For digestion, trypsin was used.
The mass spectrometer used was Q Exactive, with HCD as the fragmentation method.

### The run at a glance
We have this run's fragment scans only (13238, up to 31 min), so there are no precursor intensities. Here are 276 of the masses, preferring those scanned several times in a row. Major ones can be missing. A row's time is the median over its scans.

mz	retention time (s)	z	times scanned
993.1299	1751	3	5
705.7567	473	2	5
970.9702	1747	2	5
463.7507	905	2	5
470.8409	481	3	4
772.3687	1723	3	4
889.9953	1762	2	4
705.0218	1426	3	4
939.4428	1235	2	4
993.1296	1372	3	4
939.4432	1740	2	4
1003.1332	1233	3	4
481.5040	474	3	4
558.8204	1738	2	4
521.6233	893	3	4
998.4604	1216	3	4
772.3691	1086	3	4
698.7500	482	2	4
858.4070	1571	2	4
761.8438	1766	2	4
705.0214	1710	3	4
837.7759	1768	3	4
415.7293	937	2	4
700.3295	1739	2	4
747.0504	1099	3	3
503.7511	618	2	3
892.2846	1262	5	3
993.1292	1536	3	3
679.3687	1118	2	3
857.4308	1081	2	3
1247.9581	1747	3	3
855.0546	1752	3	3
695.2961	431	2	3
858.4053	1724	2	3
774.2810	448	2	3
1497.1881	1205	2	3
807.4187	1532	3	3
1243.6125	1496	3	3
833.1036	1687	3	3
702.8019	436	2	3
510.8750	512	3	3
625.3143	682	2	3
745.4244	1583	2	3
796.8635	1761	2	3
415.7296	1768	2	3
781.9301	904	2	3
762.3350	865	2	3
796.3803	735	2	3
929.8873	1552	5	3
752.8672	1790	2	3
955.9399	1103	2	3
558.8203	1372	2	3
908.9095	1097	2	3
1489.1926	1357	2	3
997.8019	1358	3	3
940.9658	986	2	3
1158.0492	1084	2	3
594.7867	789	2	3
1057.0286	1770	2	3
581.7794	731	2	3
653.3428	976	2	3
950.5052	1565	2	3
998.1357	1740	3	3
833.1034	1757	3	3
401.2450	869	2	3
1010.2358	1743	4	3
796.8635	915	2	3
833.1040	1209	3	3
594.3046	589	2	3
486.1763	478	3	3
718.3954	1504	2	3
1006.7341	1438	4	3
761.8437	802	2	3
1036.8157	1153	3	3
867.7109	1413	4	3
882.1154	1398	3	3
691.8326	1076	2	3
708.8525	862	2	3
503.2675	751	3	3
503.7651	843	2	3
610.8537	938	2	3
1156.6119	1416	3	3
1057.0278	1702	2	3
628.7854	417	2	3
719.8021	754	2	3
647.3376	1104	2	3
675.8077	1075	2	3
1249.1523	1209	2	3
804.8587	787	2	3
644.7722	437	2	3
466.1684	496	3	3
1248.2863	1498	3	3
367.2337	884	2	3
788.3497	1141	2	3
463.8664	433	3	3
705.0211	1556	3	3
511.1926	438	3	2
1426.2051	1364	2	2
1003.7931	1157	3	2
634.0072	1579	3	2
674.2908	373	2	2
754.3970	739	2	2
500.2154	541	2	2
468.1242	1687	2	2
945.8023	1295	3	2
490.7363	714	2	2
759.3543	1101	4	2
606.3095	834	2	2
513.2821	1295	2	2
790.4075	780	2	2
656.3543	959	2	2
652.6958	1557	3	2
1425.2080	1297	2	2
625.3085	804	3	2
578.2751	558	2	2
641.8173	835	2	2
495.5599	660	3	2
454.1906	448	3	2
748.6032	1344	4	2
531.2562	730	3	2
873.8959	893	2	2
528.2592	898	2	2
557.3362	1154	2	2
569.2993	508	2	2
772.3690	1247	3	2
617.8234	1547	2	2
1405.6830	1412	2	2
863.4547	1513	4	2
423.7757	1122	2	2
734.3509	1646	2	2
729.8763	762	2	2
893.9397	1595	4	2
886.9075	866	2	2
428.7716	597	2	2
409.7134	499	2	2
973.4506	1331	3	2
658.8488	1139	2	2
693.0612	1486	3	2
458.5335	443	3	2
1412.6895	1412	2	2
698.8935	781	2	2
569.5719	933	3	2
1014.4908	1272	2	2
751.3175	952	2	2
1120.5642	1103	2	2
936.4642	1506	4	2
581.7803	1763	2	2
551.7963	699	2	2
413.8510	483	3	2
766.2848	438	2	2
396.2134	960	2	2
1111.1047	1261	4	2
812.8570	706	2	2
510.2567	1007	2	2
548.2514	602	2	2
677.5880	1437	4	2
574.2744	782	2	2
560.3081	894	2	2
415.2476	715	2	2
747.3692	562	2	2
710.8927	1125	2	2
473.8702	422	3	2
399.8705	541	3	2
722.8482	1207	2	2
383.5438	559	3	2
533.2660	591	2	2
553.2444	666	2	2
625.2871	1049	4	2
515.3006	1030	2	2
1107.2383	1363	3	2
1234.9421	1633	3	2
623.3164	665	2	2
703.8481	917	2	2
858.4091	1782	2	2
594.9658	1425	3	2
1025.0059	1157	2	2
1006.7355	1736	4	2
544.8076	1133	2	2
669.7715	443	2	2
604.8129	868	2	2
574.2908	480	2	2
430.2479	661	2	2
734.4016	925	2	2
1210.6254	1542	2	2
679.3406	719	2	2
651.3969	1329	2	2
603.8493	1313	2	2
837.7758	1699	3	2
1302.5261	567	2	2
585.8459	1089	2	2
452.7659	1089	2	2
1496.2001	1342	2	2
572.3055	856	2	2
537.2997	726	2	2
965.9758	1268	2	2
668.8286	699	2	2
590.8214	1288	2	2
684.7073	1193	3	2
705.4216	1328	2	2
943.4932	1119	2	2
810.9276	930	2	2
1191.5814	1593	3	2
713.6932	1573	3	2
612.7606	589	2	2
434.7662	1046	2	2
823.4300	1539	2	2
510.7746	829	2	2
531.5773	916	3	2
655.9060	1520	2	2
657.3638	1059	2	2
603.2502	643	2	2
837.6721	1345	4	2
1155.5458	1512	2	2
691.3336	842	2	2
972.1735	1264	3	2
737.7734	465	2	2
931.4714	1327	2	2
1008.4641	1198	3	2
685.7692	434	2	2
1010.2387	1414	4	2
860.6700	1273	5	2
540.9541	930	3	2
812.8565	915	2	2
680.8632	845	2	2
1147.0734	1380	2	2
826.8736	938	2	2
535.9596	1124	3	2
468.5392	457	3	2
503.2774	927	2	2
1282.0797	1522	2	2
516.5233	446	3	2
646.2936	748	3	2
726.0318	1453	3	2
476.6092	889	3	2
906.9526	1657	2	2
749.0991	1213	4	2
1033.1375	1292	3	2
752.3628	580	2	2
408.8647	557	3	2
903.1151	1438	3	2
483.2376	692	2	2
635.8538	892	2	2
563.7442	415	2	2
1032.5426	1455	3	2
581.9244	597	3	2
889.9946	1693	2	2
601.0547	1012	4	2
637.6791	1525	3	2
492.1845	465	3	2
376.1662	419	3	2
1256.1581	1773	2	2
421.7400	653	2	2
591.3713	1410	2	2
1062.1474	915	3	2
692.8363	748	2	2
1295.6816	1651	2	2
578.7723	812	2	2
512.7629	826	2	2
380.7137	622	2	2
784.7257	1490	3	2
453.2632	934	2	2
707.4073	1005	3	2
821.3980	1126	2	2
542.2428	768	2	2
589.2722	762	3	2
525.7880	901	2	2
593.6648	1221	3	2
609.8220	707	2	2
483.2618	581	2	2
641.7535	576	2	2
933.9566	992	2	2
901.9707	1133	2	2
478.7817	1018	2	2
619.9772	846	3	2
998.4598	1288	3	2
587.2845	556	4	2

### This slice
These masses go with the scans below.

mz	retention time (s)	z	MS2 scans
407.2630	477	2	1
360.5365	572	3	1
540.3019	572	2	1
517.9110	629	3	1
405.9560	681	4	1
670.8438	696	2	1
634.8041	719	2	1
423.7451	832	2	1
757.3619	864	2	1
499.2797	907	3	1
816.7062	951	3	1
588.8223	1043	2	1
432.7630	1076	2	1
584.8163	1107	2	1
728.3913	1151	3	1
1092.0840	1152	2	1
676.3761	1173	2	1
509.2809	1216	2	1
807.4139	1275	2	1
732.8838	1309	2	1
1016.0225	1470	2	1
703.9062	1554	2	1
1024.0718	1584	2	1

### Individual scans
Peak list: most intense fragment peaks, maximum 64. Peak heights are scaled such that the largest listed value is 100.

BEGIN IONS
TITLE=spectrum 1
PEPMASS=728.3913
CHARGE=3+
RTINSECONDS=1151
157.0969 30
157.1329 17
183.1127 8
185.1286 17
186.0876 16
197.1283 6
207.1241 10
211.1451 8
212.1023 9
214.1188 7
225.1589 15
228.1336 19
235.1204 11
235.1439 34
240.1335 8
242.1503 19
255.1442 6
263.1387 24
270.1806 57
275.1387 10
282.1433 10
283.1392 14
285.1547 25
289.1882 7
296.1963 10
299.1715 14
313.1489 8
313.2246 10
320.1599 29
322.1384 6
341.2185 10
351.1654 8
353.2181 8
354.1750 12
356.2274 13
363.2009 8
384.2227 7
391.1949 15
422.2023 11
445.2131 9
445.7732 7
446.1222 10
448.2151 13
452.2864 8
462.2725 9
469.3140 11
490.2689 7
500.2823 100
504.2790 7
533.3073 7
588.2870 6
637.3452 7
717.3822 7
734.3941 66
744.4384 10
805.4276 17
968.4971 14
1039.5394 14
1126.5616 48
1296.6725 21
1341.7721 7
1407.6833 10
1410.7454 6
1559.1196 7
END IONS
Ions assigned: y5 at 500.2823, y7 at 734.3941, b3 at 270.1806, y11 at 1126.5616, internal VY-CO at 235.1439, b2 at 157.0969, internal GVY at 320.1599, internal VQG at 285.1547, internal VY at 263.1387, y13 at 1296.6725, internal VQ at 228.1336, internal LAG at 242.1503, y8 at 805.4276, internal LA at 185.1286, internal LA-CO at 157.1329, internal QG at 186.0876, internal YVQ at 391.1949, internal QGI at 299.1715, y10 at 1039.5394, internal PNA at 283.1392, y9 at 968.4971, internal PNAA at 354.1750, internal PH at 235.1204, y14-NH3 at 1407.6833, b4 at 341.2185, a4 at 313.2246, internal PH-CO at 207.1241, internal PN at 212.1023, y3 at 289.1882, internal VYVQ at 490.2689, y6 at 637.3452, internal PHPNAA at 588.2870, internal SAY at 322.1384
Putative peptide: GVLAGVYVQGISAYAPHPNAAK, probability 99%

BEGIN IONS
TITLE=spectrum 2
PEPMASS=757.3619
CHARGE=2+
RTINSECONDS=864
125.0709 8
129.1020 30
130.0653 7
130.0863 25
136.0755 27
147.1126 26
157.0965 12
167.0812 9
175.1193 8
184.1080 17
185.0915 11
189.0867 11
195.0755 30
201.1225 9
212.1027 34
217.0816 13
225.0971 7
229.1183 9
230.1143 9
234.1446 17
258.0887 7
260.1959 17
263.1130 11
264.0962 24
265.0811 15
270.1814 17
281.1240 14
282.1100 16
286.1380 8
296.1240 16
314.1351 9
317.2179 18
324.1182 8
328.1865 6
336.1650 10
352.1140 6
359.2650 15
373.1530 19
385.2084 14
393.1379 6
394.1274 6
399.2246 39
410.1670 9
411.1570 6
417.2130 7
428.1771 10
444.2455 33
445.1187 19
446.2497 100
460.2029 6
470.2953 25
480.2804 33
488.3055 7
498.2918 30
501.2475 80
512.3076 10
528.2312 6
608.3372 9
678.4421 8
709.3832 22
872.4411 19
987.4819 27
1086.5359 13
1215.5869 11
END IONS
Ions assigned: b2 at 212.1027, y4 at 480.2804, y1-H2O at 129.1020, b2-NH3 at 195.0755, imm Y at 136.0755, y8 at 987.4819, y1 at 147.1126, y1-NH3 at 130.0863, y6 at 709.3832, y7 at 872.4411, y3 at 317.2179, y2 at 260.1959, a2 at 184.1080, internal PSE-H2O at 296.1240, b3-NH3 at 282.1100, b3-H2O at 281.1240, y9 at 1086.5359, y10 at 1215.5869, b4 at 428.1771, y5 at 608.3372, b4-H2O at 410.1670, internal PSE at 314.1351, internal PSEVD at 528.2312
Putative peptide: NPSEVDYTQYGIK, probability 99%

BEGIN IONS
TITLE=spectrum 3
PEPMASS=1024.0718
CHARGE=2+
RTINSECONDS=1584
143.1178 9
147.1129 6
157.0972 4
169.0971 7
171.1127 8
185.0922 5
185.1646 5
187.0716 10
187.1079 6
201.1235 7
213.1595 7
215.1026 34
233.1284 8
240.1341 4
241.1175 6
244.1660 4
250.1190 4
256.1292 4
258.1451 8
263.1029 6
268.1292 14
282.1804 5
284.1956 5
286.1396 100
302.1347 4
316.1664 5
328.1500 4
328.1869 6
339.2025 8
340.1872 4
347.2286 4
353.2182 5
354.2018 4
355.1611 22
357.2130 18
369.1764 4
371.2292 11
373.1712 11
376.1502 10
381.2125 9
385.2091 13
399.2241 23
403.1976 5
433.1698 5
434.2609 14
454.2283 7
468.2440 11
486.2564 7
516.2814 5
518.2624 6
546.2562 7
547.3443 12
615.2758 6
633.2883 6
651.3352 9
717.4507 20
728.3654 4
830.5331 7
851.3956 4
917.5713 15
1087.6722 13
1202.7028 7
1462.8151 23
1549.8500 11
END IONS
Ions assigned: b3 at 286.1396, b2 at 215.1026, internal DAVL at 399.2241, y14 at 1462.8151, y7 at 717.4507, a4 at 357.2130, y9 at 917.5713, b3-H2O at 268.1292, y4 at 434.2609, b4 at 385.2091, y11 at 1087.6722, y5 at 547.3443, internal AVLS at 371.2292, internal DGLS at 373.1712, y15 at 1549.8500, internal DA at 187.0716, internal PYD at 376.1502, internal AV-CO at 143.1178, a3 at 258.1451, internal AV at 171.1127, internal LS at 201.1235, internal VL at 213.1595, internal PYDGL at 546.2562, y12 at 1202.7028, y8 at 830.5331, y1 at 147.1129, a2 at 187.1079, internal PYDGLS at 633.2883, internal SP at 185.0922, internal PYDG at 433.1698, internal AVL at 284.1956, internal VL-CO at 185.1646, y3 at 347.2286, internal SP-CO at 157.0972
Putative peptide: VDAVLSPYDGLSIGIISSLK, probability 99%

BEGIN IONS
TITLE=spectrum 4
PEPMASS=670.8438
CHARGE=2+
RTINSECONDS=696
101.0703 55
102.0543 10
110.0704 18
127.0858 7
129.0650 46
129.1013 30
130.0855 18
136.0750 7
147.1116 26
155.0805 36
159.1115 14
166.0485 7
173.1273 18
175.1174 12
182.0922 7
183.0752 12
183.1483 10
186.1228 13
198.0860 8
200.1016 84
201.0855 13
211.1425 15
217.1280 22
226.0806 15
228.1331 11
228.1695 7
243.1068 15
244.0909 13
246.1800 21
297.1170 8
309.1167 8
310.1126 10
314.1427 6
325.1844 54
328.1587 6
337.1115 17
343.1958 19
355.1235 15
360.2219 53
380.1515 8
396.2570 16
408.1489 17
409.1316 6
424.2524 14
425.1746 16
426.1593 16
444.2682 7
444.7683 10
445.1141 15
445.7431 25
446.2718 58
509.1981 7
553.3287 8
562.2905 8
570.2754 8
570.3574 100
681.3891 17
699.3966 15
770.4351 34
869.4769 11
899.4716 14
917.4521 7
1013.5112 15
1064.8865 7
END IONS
Ions assigned: y5 at 570.3574, b3 at 200.1016, a2 at 101.0703, internal PIN at 325.1844, y3 at 360.2219, b2 at 129.0650, y7 at 770.4351, y1-H2O at 129.1013, y1 at 147.1116, y2 at 246.1800, y3-NH3 at 343.1958, y1-NH3 at 130.0855, y6-H2O at 681.3891, b5-NH3 at 425.1746, y9 at 1013.5112, y6 at 699.3966, internal PI at 211.1425, internal QN at 243.1068, internal NE-H2O at 226.0806, y8 at 899.4716, internal PINV at 424.2524, internal NE at 244.0909, internal EA at 201.0855, internal EA-H2O at 183.0752, internal IN at 228.1331, internal PI-CO at 183.1483, imm E at 102.0543, y5-NH3 at 553.3287, y10-H2O^2 at 562.2905, b3-H2O at 182.0922, y2-H2O at 228.1695, b4 at 328.1587, internal AQN at 314.1427
Putative peptide: GAAQNEAEPINVK, probability 99%

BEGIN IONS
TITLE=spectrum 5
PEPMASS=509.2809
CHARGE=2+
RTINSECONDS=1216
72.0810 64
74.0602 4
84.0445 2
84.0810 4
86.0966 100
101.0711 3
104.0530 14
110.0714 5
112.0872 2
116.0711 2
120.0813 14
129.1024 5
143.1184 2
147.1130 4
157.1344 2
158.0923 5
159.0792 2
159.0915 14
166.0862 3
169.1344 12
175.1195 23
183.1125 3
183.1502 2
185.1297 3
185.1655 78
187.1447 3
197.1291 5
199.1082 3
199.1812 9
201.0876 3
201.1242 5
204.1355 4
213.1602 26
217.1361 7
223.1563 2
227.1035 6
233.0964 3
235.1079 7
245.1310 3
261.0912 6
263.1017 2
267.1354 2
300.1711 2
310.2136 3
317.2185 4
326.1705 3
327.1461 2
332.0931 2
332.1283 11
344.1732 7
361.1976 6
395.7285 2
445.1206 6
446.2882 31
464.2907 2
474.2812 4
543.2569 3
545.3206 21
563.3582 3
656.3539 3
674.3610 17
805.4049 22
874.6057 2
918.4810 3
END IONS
Ions assigned: imm L/I at 86.0966, a2 at 185.1655, imm V at 72.0810, b2 at 213.1602, y1 at 175.1195, y6 at 805.4049, y4 at 545.3206, y5 at 674.3610, imm M at 104.0530, imm W at 159.0915, internal MEA at 332.1283, internal LM-CO at 217.1361, y2-NH3 at 344.1732, internal ME at 261.0912, y2 at 361.1976, y1-NH3 at 158.0923, y3 at 474.2812, internal AL at 185.1297, internal ME-CO at 233.0964, internal EA at 201.0876, internal LM at 245.1310, y7 at 918.4810, y5-H2O at 656.3539, internal LW at 300.1711, imm E-H2O at 84.0445, internal AL-CO at 157.1344, imm R-NH3 at 112.0872
Putative peptide: VLMEALWR, probability 99%

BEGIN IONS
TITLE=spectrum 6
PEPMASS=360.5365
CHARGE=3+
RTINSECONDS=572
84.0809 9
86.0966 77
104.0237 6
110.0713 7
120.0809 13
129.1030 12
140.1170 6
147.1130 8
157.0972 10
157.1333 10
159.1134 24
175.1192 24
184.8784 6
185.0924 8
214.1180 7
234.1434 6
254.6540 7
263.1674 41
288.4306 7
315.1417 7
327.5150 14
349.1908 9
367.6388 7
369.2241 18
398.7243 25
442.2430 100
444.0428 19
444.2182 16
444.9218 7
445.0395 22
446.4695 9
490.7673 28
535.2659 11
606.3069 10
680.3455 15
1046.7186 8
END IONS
Ions assigned: y8^2 at 442.2430, y4^2 at 263.1674, y9^2 at 490.7673, y7^2 at 398.7243, y1 at 175.1192, y3 at 369.2241, y6-NH3 at 680.3455, y9^3 at 327.5150, internal VG-CO at 129.1030, internal VG at 157.0972, y6^2 at 349.1908, internal PS at 185.0924, y4-NH3^2 at 254.6540
Putative peptide: VPSVGDRPPR, probability 99%

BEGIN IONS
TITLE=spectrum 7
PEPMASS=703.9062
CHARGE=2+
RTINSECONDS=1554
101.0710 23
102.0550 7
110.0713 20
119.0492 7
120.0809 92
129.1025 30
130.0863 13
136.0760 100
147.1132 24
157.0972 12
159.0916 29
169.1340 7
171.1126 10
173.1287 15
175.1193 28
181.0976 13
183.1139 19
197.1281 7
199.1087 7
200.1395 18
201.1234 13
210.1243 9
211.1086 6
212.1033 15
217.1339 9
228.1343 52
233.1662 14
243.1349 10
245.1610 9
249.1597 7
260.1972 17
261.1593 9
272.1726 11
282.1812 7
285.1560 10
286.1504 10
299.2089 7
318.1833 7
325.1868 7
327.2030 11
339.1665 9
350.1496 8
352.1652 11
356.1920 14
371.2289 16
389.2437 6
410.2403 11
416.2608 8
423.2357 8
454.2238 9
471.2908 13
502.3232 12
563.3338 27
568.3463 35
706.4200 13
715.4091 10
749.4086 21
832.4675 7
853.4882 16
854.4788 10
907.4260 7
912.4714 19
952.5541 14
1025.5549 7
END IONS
Ions assigned: imm F at 120.0809, b3 at 228.1343, y1-H2O at 129.1025, y1 at 147.1132, a2 at 101.0710, a3 at 200.1395, y2 at 260.1972, y3-H2O at 371.2289, y7 at 853.4882, b4 at 356.1920, y8 at 952.5541, y1-NH3 at 130.0863, y6 at 706.4200, y4 at 502.3232, internal VQV at 327.2030, internal FGF at 352.1652, internal GVQ at 285.1560, b4-NH3 at 339.1665, b3-H2O at 210.1243, imm E at 102.0550, internal GFI at 318.1833, y3 at 389.2437
Putative peptide: AGVQVVFGFIELK, probability 99%

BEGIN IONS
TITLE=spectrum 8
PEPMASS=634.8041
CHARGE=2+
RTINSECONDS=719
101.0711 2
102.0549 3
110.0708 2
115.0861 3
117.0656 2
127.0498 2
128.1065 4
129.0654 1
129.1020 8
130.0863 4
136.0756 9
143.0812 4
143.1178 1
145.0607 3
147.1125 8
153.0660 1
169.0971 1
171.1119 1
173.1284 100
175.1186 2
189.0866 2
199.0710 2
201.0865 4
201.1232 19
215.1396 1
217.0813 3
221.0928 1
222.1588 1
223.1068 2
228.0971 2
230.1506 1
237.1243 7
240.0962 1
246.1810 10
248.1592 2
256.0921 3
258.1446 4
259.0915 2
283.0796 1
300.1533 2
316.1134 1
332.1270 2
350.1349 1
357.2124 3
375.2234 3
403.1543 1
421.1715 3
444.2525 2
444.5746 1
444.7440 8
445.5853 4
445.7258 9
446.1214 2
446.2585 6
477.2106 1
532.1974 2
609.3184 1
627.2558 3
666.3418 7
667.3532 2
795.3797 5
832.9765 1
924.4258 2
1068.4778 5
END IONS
Ions assigned: a2 at 173.1284, b2 at 201.1232, y2 at 246.1810, imm Y at 136.0756, y1-H2O at 129.1020, y1 at 147.1125, y6 at 666.3418, y4 at 446.2585, y10 at 1068.4778, y7 at 795.3797, b3 at 258.1446, y1-NH3 at 130.0863, internal AE at 201.0865, y3 at 375.2234, imm E at 102.0549, internal EGYA at 421.1715, internal GS at 145.0607, internal SE at 217.0813, y3-H2O at 357.2124, internal AEV at 300.1533, internal EE at 259.0915, internal SE-CO at 189.0866, y8 at 924.4258, internal GS-H2O at 127.0498, internal SE-H2O at 199.0710, internal GS-CO at 117.0656, y5 at 609.3184, internal LG-CO at 143.1178, internal LG at 171.1119, internal EEG at 316.1134, a3 at 230.1506, internal EGY at 350.1349, internal GY at 221.0928
Putative peptide: SLGSEEGYAEVK, probability 99%

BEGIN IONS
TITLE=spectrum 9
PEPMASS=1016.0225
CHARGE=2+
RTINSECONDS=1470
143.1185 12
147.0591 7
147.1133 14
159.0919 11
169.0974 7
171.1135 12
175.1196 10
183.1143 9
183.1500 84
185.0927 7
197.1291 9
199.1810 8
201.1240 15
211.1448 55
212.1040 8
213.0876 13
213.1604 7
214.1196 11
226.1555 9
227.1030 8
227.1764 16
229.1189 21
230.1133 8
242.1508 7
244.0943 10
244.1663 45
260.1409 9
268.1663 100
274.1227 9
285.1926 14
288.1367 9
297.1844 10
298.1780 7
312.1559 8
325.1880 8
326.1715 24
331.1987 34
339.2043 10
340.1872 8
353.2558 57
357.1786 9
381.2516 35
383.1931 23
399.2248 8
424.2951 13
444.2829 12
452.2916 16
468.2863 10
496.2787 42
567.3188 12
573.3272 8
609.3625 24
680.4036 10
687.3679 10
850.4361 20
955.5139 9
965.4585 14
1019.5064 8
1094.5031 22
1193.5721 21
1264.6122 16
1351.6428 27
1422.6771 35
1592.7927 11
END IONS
Ions assigned: internal PLG at 268.1663, y2 at 244.1663, b5 at 496.2787, internal PLGI at 381.2516, y13 at 1422.6771, y3 at 331.1987, y12 at 1351.6428, b6 at 609.3625, b3 at 326.1715, internal DPLG at 383.1931, y9 at 1094.5031, y10 at 1193.5721, b2 at 229.1189, y7 at 850.4361, y11 at 1264.6122, internal PLGIA at 452.2916, a2 at 201.1240, y1 at 147.1133, y8 at 965.4585, y4 at 444.2829, y15 at 1592.7927, y6 at 687.3679, b7 at 680.4036, a5 at 468.2863, y2-H2O at 226.1555, internal NEL at 357.1786, internal ASA-H2O at 212.1040, y5 at 573.3272, internal ASA at 230.1133, a3 at 298.1780, internal GIA at 242.1508
Putative peptide: LDPLGIASAVEDYNELSPK, probability 99%

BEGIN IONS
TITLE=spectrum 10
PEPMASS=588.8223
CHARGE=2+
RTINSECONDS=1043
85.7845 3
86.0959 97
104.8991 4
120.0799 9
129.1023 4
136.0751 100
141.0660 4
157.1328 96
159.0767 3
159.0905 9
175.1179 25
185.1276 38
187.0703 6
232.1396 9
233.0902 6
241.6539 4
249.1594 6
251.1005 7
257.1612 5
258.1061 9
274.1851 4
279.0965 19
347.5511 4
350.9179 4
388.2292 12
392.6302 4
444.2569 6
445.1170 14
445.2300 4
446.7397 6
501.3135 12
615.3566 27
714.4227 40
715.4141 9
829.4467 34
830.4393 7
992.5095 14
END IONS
Ions assigned: imm Y at 136.0751, imm L/I at 86.0959, a2 at 157.1328, y6 at 714.4227, b2 at 185.1276, y7 at 829.4467, y5 at 615.3566, y1 at 175.1179, internal YD at 279.0965, y8 at 992.5095, y3 at 388.2292, y4 at 501.3135, internal YD-CO at 251.1005, y2-NH3 at 257.1612, y2 at 274.1851
Putative peptide: ALYDVNLNVR, probability 99%

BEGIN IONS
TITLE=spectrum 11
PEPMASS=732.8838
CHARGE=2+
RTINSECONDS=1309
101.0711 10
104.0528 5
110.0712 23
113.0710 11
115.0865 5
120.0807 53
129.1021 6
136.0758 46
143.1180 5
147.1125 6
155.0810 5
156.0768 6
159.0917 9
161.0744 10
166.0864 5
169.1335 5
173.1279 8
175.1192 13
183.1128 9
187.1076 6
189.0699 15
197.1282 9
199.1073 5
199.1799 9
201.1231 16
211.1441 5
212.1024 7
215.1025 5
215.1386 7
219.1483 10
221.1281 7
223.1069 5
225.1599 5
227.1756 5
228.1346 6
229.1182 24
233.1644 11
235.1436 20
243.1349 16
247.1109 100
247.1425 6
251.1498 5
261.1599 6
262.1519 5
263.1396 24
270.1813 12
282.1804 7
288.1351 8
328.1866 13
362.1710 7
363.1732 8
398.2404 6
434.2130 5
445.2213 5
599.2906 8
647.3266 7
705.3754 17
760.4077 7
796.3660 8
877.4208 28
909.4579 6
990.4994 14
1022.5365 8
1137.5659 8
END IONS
Ions assigned: imm F at 120.0807, y8 at 877.4208, b2 at 229.1182, y6 at 705.3754, a2 at 201.1231, y9 at 990.4994, b3 at 328.1866, y1 at 175.1192, y10 at 1137.5659, internal DVF at 362.1710, y2 at 262.1519
Putative peptide: IDVFLGDVC(cam)IASR, probability 90%

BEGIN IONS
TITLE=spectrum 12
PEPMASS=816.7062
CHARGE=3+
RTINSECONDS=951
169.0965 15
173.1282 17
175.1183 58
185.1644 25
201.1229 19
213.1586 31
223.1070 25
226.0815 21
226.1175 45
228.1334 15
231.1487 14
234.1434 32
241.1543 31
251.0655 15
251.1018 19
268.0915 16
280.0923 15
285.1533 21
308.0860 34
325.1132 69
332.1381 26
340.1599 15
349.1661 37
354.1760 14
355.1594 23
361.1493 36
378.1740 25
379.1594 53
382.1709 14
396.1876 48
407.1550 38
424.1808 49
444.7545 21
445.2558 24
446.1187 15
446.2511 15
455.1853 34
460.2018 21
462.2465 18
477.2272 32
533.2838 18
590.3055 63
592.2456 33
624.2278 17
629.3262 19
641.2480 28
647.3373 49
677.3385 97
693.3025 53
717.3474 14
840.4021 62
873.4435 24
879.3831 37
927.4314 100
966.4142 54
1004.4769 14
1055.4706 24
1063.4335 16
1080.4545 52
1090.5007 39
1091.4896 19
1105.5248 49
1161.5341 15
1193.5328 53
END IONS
Ions assigned: y8 at 927.4314, y6 at 677.3385, y5 at 590.3055, y7 at 840.4021, y1 at 175.1183, y17-NH3^2 at 966.4142, y18^3 at 693.3025, internal YSGA at 379.1594, b5 at 647.3373, y9 at 1090.5007, y2 at 349.1661, internal PQND at 455.1853, internal PQNDAD at 641.2480, y2-NH3 at 332.1381, b5-H2O at 629.3262, y4 at 533.2838, y3 at 462.2465, internal PQN at 340.1599, y10 at 1161.5341
Putative peptide: KLEEFPQNDADAYSYSGALC(pam)R, probability 90%

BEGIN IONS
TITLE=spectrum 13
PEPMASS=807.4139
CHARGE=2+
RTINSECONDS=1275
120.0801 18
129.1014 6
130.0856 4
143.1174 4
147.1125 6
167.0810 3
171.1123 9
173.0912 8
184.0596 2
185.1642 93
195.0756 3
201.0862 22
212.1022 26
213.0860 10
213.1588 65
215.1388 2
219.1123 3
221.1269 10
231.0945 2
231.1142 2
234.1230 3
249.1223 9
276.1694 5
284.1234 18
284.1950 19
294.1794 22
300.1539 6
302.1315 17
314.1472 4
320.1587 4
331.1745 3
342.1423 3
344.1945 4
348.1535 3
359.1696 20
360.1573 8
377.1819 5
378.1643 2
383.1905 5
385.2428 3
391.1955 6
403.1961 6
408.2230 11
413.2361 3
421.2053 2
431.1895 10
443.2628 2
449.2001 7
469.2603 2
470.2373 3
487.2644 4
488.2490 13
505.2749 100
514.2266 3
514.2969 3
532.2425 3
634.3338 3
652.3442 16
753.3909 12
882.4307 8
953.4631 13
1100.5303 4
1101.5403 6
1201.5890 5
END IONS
Ions assigned: y4 at 505.2749, a2 at 185.1642, b2 at 213.1588, internal PN at 212.1022, y2 at 294.1794, internal AE at 201.0862, internal FPN at 359.1696, b3 at 284.1950, imm F at 120.0801, internal AET-H2O at 284.1234, internal AET at 302.1315, y5 at 652.3442, y4-NH3 at 488.2490, y8 at 953.4631, y6 at 753.3909, y3 at 408.2230, internal ET-H2O at 213.0860, internal TF-CO at 221.1269, internal TF at 249.1223, internal VA at 171.1123, internal AE-CO at 173.0912, y7 at 882.4307, internal AETF at 449.2001, y1 at 147.1125, y3-NH3 at 391.1955, y1-H2O at 129.1014, internal VAE at 300.1539, y2-H2O at 276.1694, y10 at 1201.5890, y9 at 1100.5303, internal VA-CO at 143.1174, internal TFA at 320.1587, y1-NH3 at 130.0856, y4-H2O at 487.2644, internal FA at 219.1123, internal FAE at 348.1535, b4 at 413.2361, a4 at 385.2428, internal ET at 231.0945, internal ETF at 378.1643
Putative peptide: IVAETFAETFPNFK, probability 99%

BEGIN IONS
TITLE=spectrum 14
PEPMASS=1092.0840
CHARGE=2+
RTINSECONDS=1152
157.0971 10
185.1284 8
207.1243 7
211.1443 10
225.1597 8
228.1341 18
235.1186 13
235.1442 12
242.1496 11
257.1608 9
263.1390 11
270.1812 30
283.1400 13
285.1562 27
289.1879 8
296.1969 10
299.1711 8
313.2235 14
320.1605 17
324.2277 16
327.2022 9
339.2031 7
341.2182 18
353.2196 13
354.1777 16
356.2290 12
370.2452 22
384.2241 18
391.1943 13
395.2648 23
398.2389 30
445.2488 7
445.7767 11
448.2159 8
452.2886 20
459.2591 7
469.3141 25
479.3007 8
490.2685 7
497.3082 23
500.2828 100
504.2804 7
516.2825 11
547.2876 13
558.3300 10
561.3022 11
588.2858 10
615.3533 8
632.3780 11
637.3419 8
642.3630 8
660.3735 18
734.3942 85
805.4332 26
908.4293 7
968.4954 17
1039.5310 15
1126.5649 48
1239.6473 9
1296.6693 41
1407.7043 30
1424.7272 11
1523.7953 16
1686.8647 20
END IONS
Same neutral mass as scan 1, in a different charge state and at about the same time. The peaks in common include that scan's y5, y6, y7, y8, y9, y10, y11 and y13.
Ions assigned: y5 at 500.2828, y7 at 734.3942, y11 at 1126.5649, y13 at 1296.6693, b5 at 398.2389, b3 at 270.1812, y14-NH3 at 1407.7043, internal VQG at 285.1562, y8 at 805.4332, a6 at 469.3141, b6 at 497.3082, a5 at 370.2452, y16 at 1686.8647, b7 at 660.3735, b4 at 341.2182, internal VQ at 228.1341, y9 at 968.4954, internal GVY at 320.1605, internal PNAA at 354.1777, y15 at 1523.7953, y10 at 1039.5310, a4 at 313.2235, internal PNA at 283.1400, internal PH at 235.1186, internal YVQ at 391.1943, internal VY-CO at 235.1442, y14 at 1424.7272, internal VY at 263.1390, a7 at 632.3780, internal LAG at 242.1496, internal PHPNAA at 588.2858, b2 at 157.0971, y12 at 1239.6473, internal QGI at 299.1711, b6-H2O at 479.3007, internal YVQG at 448.2159, b7-H2O at 642.3630, y6 at 637.3419, internal LA at 185.1284, y3 at 289.1879, internal PH-CO at 207.1243, internal VYVQ at 490.2685
Putative peptide: GVLAGVYVQGISAYAPHPNAAK, probability 99%

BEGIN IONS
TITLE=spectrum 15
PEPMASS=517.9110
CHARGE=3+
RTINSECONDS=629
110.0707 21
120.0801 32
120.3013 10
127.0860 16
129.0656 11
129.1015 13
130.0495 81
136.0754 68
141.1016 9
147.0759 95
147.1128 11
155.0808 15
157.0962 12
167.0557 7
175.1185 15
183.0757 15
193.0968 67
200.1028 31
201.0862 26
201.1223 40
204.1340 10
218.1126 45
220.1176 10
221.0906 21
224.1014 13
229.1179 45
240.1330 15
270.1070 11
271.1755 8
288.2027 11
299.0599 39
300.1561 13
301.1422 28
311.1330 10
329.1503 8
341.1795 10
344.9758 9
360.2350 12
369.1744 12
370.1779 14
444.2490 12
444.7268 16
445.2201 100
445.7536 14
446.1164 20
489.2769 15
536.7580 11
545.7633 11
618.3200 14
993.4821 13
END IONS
Ions assigned: imm Y at 136.0754, a2 at 193.0968, imm F at 120.0801, b2 at 221.0906, y4 at 489.2769, y5 at 618.3200, y9 at 993.4821, y1-H2O at 129.1015, y3 at 360.2350, y10^2 at 545.7633, y10-H2O^2 at 536.7580, y1 at 147.1128
Putative peptide: GYSPGPGGNFEEGRK, probability 99%

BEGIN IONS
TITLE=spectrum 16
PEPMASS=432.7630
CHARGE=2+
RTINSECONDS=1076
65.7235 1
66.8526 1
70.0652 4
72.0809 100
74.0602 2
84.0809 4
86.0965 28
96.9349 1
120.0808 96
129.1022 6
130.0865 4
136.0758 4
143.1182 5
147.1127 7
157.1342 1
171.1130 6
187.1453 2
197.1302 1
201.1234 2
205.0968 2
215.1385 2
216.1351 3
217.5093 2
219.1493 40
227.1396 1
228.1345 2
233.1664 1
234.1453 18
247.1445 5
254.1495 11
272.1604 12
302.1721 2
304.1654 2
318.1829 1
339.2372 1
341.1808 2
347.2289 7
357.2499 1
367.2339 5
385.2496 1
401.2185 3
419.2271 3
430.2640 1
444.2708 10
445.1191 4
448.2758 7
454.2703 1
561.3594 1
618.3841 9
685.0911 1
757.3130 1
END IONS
Ions assigned: imm V at 72.0809, imm F at 120.0808, a2 at 219.1493, imm L/I at 86.0965, y2 at 234.1453, internal GIT at 272.1604, internal GIT-H2O at 254.1495, y6 at 618.3841, y4 at 448.2758, y1 at 147.1127, y3 at 347.2289, y1-H2O at 129.1022, internal GI at 171.1130, b2 at 247.1445, internal GI-CO at 143.1182, imm K-NH3 at 84.0809, y1-NH3 at 130.0865, y2-H2O at 216.1351, internal FGIT at 419.2271, internal IT-CO at 187.1453, internal IT at 215.1385, internal TLS at 302.1721, internal FG at 205.0968, b3 at 304.1654, imm T at 74.0602, internal LS at 201.1234, y5 at 561.3594, internal FGI at 318.1829, internal IT-H2O at 197.1302, y4-H2O at 430.2640
Putative peptide: VFGITLSK, probability 99%

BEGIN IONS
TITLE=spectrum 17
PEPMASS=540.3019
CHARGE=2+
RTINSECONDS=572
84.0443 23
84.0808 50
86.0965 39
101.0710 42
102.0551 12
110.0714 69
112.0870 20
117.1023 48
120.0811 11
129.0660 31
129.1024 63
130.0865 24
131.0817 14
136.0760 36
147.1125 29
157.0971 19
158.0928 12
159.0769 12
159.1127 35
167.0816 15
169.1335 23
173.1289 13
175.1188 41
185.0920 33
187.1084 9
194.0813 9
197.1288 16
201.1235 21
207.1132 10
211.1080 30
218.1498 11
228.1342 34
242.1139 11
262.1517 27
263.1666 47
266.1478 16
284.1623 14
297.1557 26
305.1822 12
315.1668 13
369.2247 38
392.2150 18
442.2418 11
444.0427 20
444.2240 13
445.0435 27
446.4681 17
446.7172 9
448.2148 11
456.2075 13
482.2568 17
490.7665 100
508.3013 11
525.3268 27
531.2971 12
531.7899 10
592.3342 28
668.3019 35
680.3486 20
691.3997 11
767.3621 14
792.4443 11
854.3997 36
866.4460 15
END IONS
Same neutral mass as scan 6, at another charge and at about the same time. Recurring here: that scan's y1, y3, y8^2 and y9^2.
Ions assigned: y9^2 at 490.7665, y1 at 175.1188, y3 at 369.2247, y4 at 525.3268, a2 at 169.1335, y6-NH3 at 680.3486, imm R-NH3 at 112.0870, y9-NH3^2 at 482.2568, b3-H2O at 266.1478, b2 at 197.1288, y8-NH3 at 866.4460, b3 at 284.1623, internal PSVGD at 456.2075, precursor-H2O^2 at 531.2971, y1-NH3 at 158.0928, y8^2 at 442.2418, y4-NH3 at 508.3013, precursor-NH3^2 at 531.7899
Putative peptide: VPSVGDRPPR, probability 99%

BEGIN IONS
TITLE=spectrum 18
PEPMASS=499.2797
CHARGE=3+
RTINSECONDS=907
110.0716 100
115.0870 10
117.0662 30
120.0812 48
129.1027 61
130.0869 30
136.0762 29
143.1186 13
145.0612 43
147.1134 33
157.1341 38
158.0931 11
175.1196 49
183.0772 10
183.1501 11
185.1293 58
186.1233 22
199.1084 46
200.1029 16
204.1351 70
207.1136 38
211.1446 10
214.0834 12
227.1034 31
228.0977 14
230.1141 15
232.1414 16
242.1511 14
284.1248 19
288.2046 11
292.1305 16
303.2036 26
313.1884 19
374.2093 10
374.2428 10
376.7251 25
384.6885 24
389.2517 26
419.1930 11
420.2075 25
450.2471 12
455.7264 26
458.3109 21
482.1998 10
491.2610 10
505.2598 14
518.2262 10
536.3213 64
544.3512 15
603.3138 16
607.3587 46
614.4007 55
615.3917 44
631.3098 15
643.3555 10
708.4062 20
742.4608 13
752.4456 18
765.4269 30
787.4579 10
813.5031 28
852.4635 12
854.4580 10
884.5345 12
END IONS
Ions assigned: imm H at 110.0716, y2 at 204.1351, y1-H2O at 129.1027, y7 at 615.3917, y1 at 147.1134, y1-NH3 at 130.0869, imm Y at 136.0762, y3 at 303.2036, y8^2 at 376.7251, y2-H2O at 186.1233, internal PEG at 284.1248, internal AAVA at 313.1884, y8 at 752.4456, a6 at 603.3138, internal GYA at 292.1305, y6 at 544.3512, b6 at 631.3098, internal AAV at 242.1511, a2 at 183.1501, y13^2 at 643.3555, internal PEGYA at 518.2262, y4 at 374.2428, b2 at 211.1446
Putative peptide: IPEGYALHAAVAVGK, probability 99%

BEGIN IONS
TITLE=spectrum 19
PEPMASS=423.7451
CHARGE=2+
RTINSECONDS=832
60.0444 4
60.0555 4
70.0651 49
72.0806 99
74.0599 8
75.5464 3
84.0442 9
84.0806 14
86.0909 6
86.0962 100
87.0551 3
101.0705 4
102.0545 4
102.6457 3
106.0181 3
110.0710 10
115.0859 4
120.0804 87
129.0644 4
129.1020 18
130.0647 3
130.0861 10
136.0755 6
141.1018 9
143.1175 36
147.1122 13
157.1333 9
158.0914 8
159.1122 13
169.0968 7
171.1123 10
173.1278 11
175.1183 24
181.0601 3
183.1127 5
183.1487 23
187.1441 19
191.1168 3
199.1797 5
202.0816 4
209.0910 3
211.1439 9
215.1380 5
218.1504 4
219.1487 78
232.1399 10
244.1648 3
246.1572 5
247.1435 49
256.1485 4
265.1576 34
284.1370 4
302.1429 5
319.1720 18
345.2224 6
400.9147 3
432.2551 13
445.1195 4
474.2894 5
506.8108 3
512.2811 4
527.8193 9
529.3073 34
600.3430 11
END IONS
Ions assigned: imm L/I at 86.0962, imm V at 72.0806, imm F at 120.0804, a2 at 219.1487, imm P at 70.0651, b2 at 247.1435, y5 at 529.3073, y5^2 at 265.1576, y1 at 175.1183, internal PI-CO at 183.1487, y3 at 319.1720, y4 at 432.2551, y6 at 600.3430, y2 at 232.1399, internal PI at 211.1439, internal AP-CO at 141.1018, y1-NH3 at 158.0914, internal AP at 169.0968, y3-NH3 at 302.1429, imm S at 60.0444, y5-NH3 at 512.2811
Putative peptide: VFAPISGR, probability 99%

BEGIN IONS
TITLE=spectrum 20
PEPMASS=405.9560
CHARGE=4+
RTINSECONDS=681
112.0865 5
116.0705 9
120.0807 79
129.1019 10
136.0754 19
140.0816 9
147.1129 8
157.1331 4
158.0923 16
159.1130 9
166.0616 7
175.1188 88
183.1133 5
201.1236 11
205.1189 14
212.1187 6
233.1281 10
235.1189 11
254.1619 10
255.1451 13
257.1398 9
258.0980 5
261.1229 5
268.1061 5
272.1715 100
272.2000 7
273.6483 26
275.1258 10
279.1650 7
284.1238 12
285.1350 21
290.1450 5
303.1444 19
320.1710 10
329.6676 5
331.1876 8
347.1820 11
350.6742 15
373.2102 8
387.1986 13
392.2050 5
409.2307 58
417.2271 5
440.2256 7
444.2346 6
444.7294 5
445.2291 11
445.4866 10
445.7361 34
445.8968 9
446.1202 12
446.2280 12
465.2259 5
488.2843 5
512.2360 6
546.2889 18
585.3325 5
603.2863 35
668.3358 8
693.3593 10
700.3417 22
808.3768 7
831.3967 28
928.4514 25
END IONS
Ions assigned: y2 at 272.1715, y1 at 175.1188, imm F at 120.0807, y3 at 409.2307, y4^2 at 273.6483, b8 at 928.4514, b6 at 700.3417, internal FH at 285.1350, imm Y at 136.0754, y4 at 546.2889, y1-NH3 at 158.0923, b6^2 at 350.6742, y3^2 at 205.1189, y2-NH3 at 255.1451, internal PAD at 284.1238, y5^2 at 347.1820, internal HP at 235.1189, internal YR at 320.1710, y2-H2O at 254.1619, a2 at 233.1281, y5 at 693.3593, internal HH at 275.1258, internal FH-CO at 257.1398, y6 at 808.3768, internal RPAD at 440.2256, internal PADID at 512.2360, imm R-NH3 at 112.0865, b2 at 261.1229, y3-NH3 at 392.2050, b3 at 417.2271
Putative peptide: PYRPADIDFHHPR, probability 99%

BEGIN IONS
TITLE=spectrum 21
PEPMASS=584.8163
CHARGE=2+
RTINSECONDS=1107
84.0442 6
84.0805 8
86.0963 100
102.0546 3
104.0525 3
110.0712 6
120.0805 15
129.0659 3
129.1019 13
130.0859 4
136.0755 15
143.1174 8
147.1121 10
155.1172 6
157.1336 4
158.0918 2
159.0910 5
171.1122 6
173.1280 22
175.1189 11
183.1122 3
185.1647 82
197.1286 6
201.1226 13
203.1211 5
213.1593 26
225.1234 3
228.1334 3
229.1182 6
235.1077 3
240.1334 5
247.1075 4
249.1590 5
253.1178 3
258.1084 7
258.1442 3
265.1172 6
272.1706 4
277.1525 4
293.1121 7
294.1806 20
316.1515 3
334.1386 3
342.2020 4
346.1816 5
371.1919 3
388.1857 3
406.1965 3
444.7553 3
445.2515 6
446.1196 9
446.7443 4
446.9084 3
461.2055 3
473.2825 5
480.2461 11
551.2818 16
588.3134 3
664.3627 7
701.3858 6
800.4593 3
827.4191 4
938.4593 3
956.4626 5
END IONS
Ions assigned: imm L/I at 86.0963, a2 at 185.1647, b2 at 213.1593, y2 at 294.1806, y5 at 551.2818, imm F at 120.0805, imm Y at 136.0755, internal VE-CO at 201.1226, y1-H2O at 129.1019, y4 at 480.2461, y1 at 147.1121, imm K-NH3 at 84.0805, y6 at 664.3627, internal EY at 293.1121, internal AGE at 258.1084, imm E-H2O at 84.0442, internal EY-CO at 265.1172, internal VE at 229.1182, y8 at 956.4626, y1-NH3 at 130.0859, y2-NH3 at 277.1525, b3 at 342.2020, y7 at 827.4191, imm E at 102.0546, internal GEF at 334.1386, y8-H2O at 938.4593, y3-NH3 at 406.1965, internal AG at 129.0659, internal LAGE at 371.1919
Putative peptide: LVEYLAGEFK, probability 99%

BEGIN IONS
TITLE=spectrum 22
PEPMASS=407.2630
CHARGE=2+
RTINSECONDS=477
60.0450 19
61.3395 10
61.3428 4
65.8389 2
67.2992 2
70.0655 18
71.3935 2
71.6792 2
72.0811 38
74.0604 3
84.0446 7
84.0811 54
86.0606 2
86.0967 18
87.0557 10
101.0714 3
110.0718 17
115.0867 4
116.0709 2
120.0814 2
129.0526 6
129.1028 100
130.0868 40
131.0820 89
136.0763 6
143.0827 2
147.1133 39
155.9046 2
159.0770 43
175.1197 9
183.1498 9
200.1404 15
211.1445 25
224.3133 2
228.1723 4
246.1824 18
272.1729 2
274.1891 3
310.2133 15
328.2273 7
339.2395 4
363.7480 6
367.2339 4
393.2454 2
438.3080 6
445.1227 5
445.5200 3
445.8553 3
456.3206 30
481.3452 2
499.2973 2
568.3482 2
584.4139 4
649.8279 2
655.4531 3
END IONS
Ions assigned: y1-H2O at 129.1028, a2 at 131.0820, imm K-NH3 at 84.0811, b2 at 159.0770, y1-NH3 at 130.0868, y1 at 147.1133, imm V at 72.0811, y4 at 456.3206, internal LP at 211.1445, y2 at 246.1824, imm L/I at 86.0967, imm P at 70.0655, internal LPV at 310.2133, internal AK at 200.1404, internal LP-CO at 183.1498, y6^2 at 328.2273, y4-H2O at 438.3080, internal KLP at 339.2395, y2-H2O at 228.1723, y5 at 584.4139, y6 at 655.4531, a1 at 74.0604, b6 at 568.3482
Putative peptide: TGAKLPVK, probability 95%

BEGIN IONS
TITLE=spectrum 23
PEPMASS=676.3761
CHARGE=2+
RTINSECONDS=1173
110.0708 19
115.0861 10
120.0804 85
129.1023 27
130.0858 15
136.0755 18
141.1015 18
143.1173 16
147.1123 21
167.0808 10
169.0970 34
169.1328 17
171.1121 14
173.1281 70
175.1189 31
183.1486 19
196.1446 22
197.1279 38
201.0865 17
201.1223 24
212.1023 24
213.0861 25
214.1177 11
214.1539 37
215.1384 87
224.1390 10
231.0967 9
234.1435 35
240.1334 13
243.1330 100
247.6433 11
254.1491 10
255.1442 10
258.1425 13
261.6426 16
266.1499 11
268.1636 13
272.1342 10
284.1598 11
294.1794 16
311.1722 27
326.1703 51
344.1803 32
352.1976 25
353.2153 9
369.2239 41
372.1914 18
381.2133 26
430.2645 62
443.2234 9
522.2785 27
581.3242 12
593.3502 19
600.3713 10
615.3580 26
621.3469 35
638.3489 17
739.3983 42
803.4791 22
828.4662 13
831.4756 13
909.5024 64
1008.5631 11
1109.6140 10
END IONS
Ions assigned: b2 at 243.1330, a2 at 215.1384, imm F at 120.0804, y9 at 909.5024, b3-H2O at 326.1703, y7 at 739.3983, b3 at 344.1803, y1-H2O at 129.1023, y3 at 381.2133, y1 at 147.1123, y6 at 638.3489, y2 at 294.1794, y1-NH3 at 130.0858, internal TVG at 258.1425, internal TVG-H2O at 240.1334, y5 at 581.3242, y10 at 1008.5631, y11 at 1109.6140
Putative peptide: IETVGLTGSLSFK, probability 99%

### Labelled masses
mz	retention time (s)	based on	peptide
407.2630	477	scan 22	TGAKLPVK
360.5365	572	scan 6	VPSVGDRPPR
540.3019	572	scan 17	VPSVGDRPPR
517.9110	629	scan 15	GYSPGPGGNFEEGRK
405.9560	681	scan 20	PYRPADIDFHHPR
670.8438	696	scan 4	GAAQNEAEPINVK
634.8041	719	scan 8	SLGSEEGYAEVK
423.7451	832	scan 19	VFAPISGR
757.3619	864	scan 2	NPSEVDYTQYGIK
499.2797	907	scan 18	IPEGYALHAAVAVGK
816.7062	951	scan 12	KLEEFPQNDADAYSYSGALC(pam)R
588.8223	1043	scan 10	ALYDVNLNVR
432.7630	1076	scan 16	VFGITLSK
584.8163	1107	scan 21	LVEYLAGEFK
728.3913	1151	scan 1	GVLAGVYVQGISAYAPHPNAAK
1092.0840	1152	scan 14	GVLAGVYVQGISAYAPHPNAAK
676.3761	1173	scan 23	IETVGLTGSLSFK
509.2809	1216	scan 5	VLMEALWR
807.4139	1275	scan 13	IVAETFAETFPNFK
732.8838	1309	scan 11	IDVFLGDVC(cam)IASR
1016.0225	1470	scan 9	LDPLGIASAVEDYNELSPK
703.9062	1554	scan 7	AGVQVVFGFIELK
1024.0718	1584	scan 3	VDAVLSPYDGLSIGIISSLK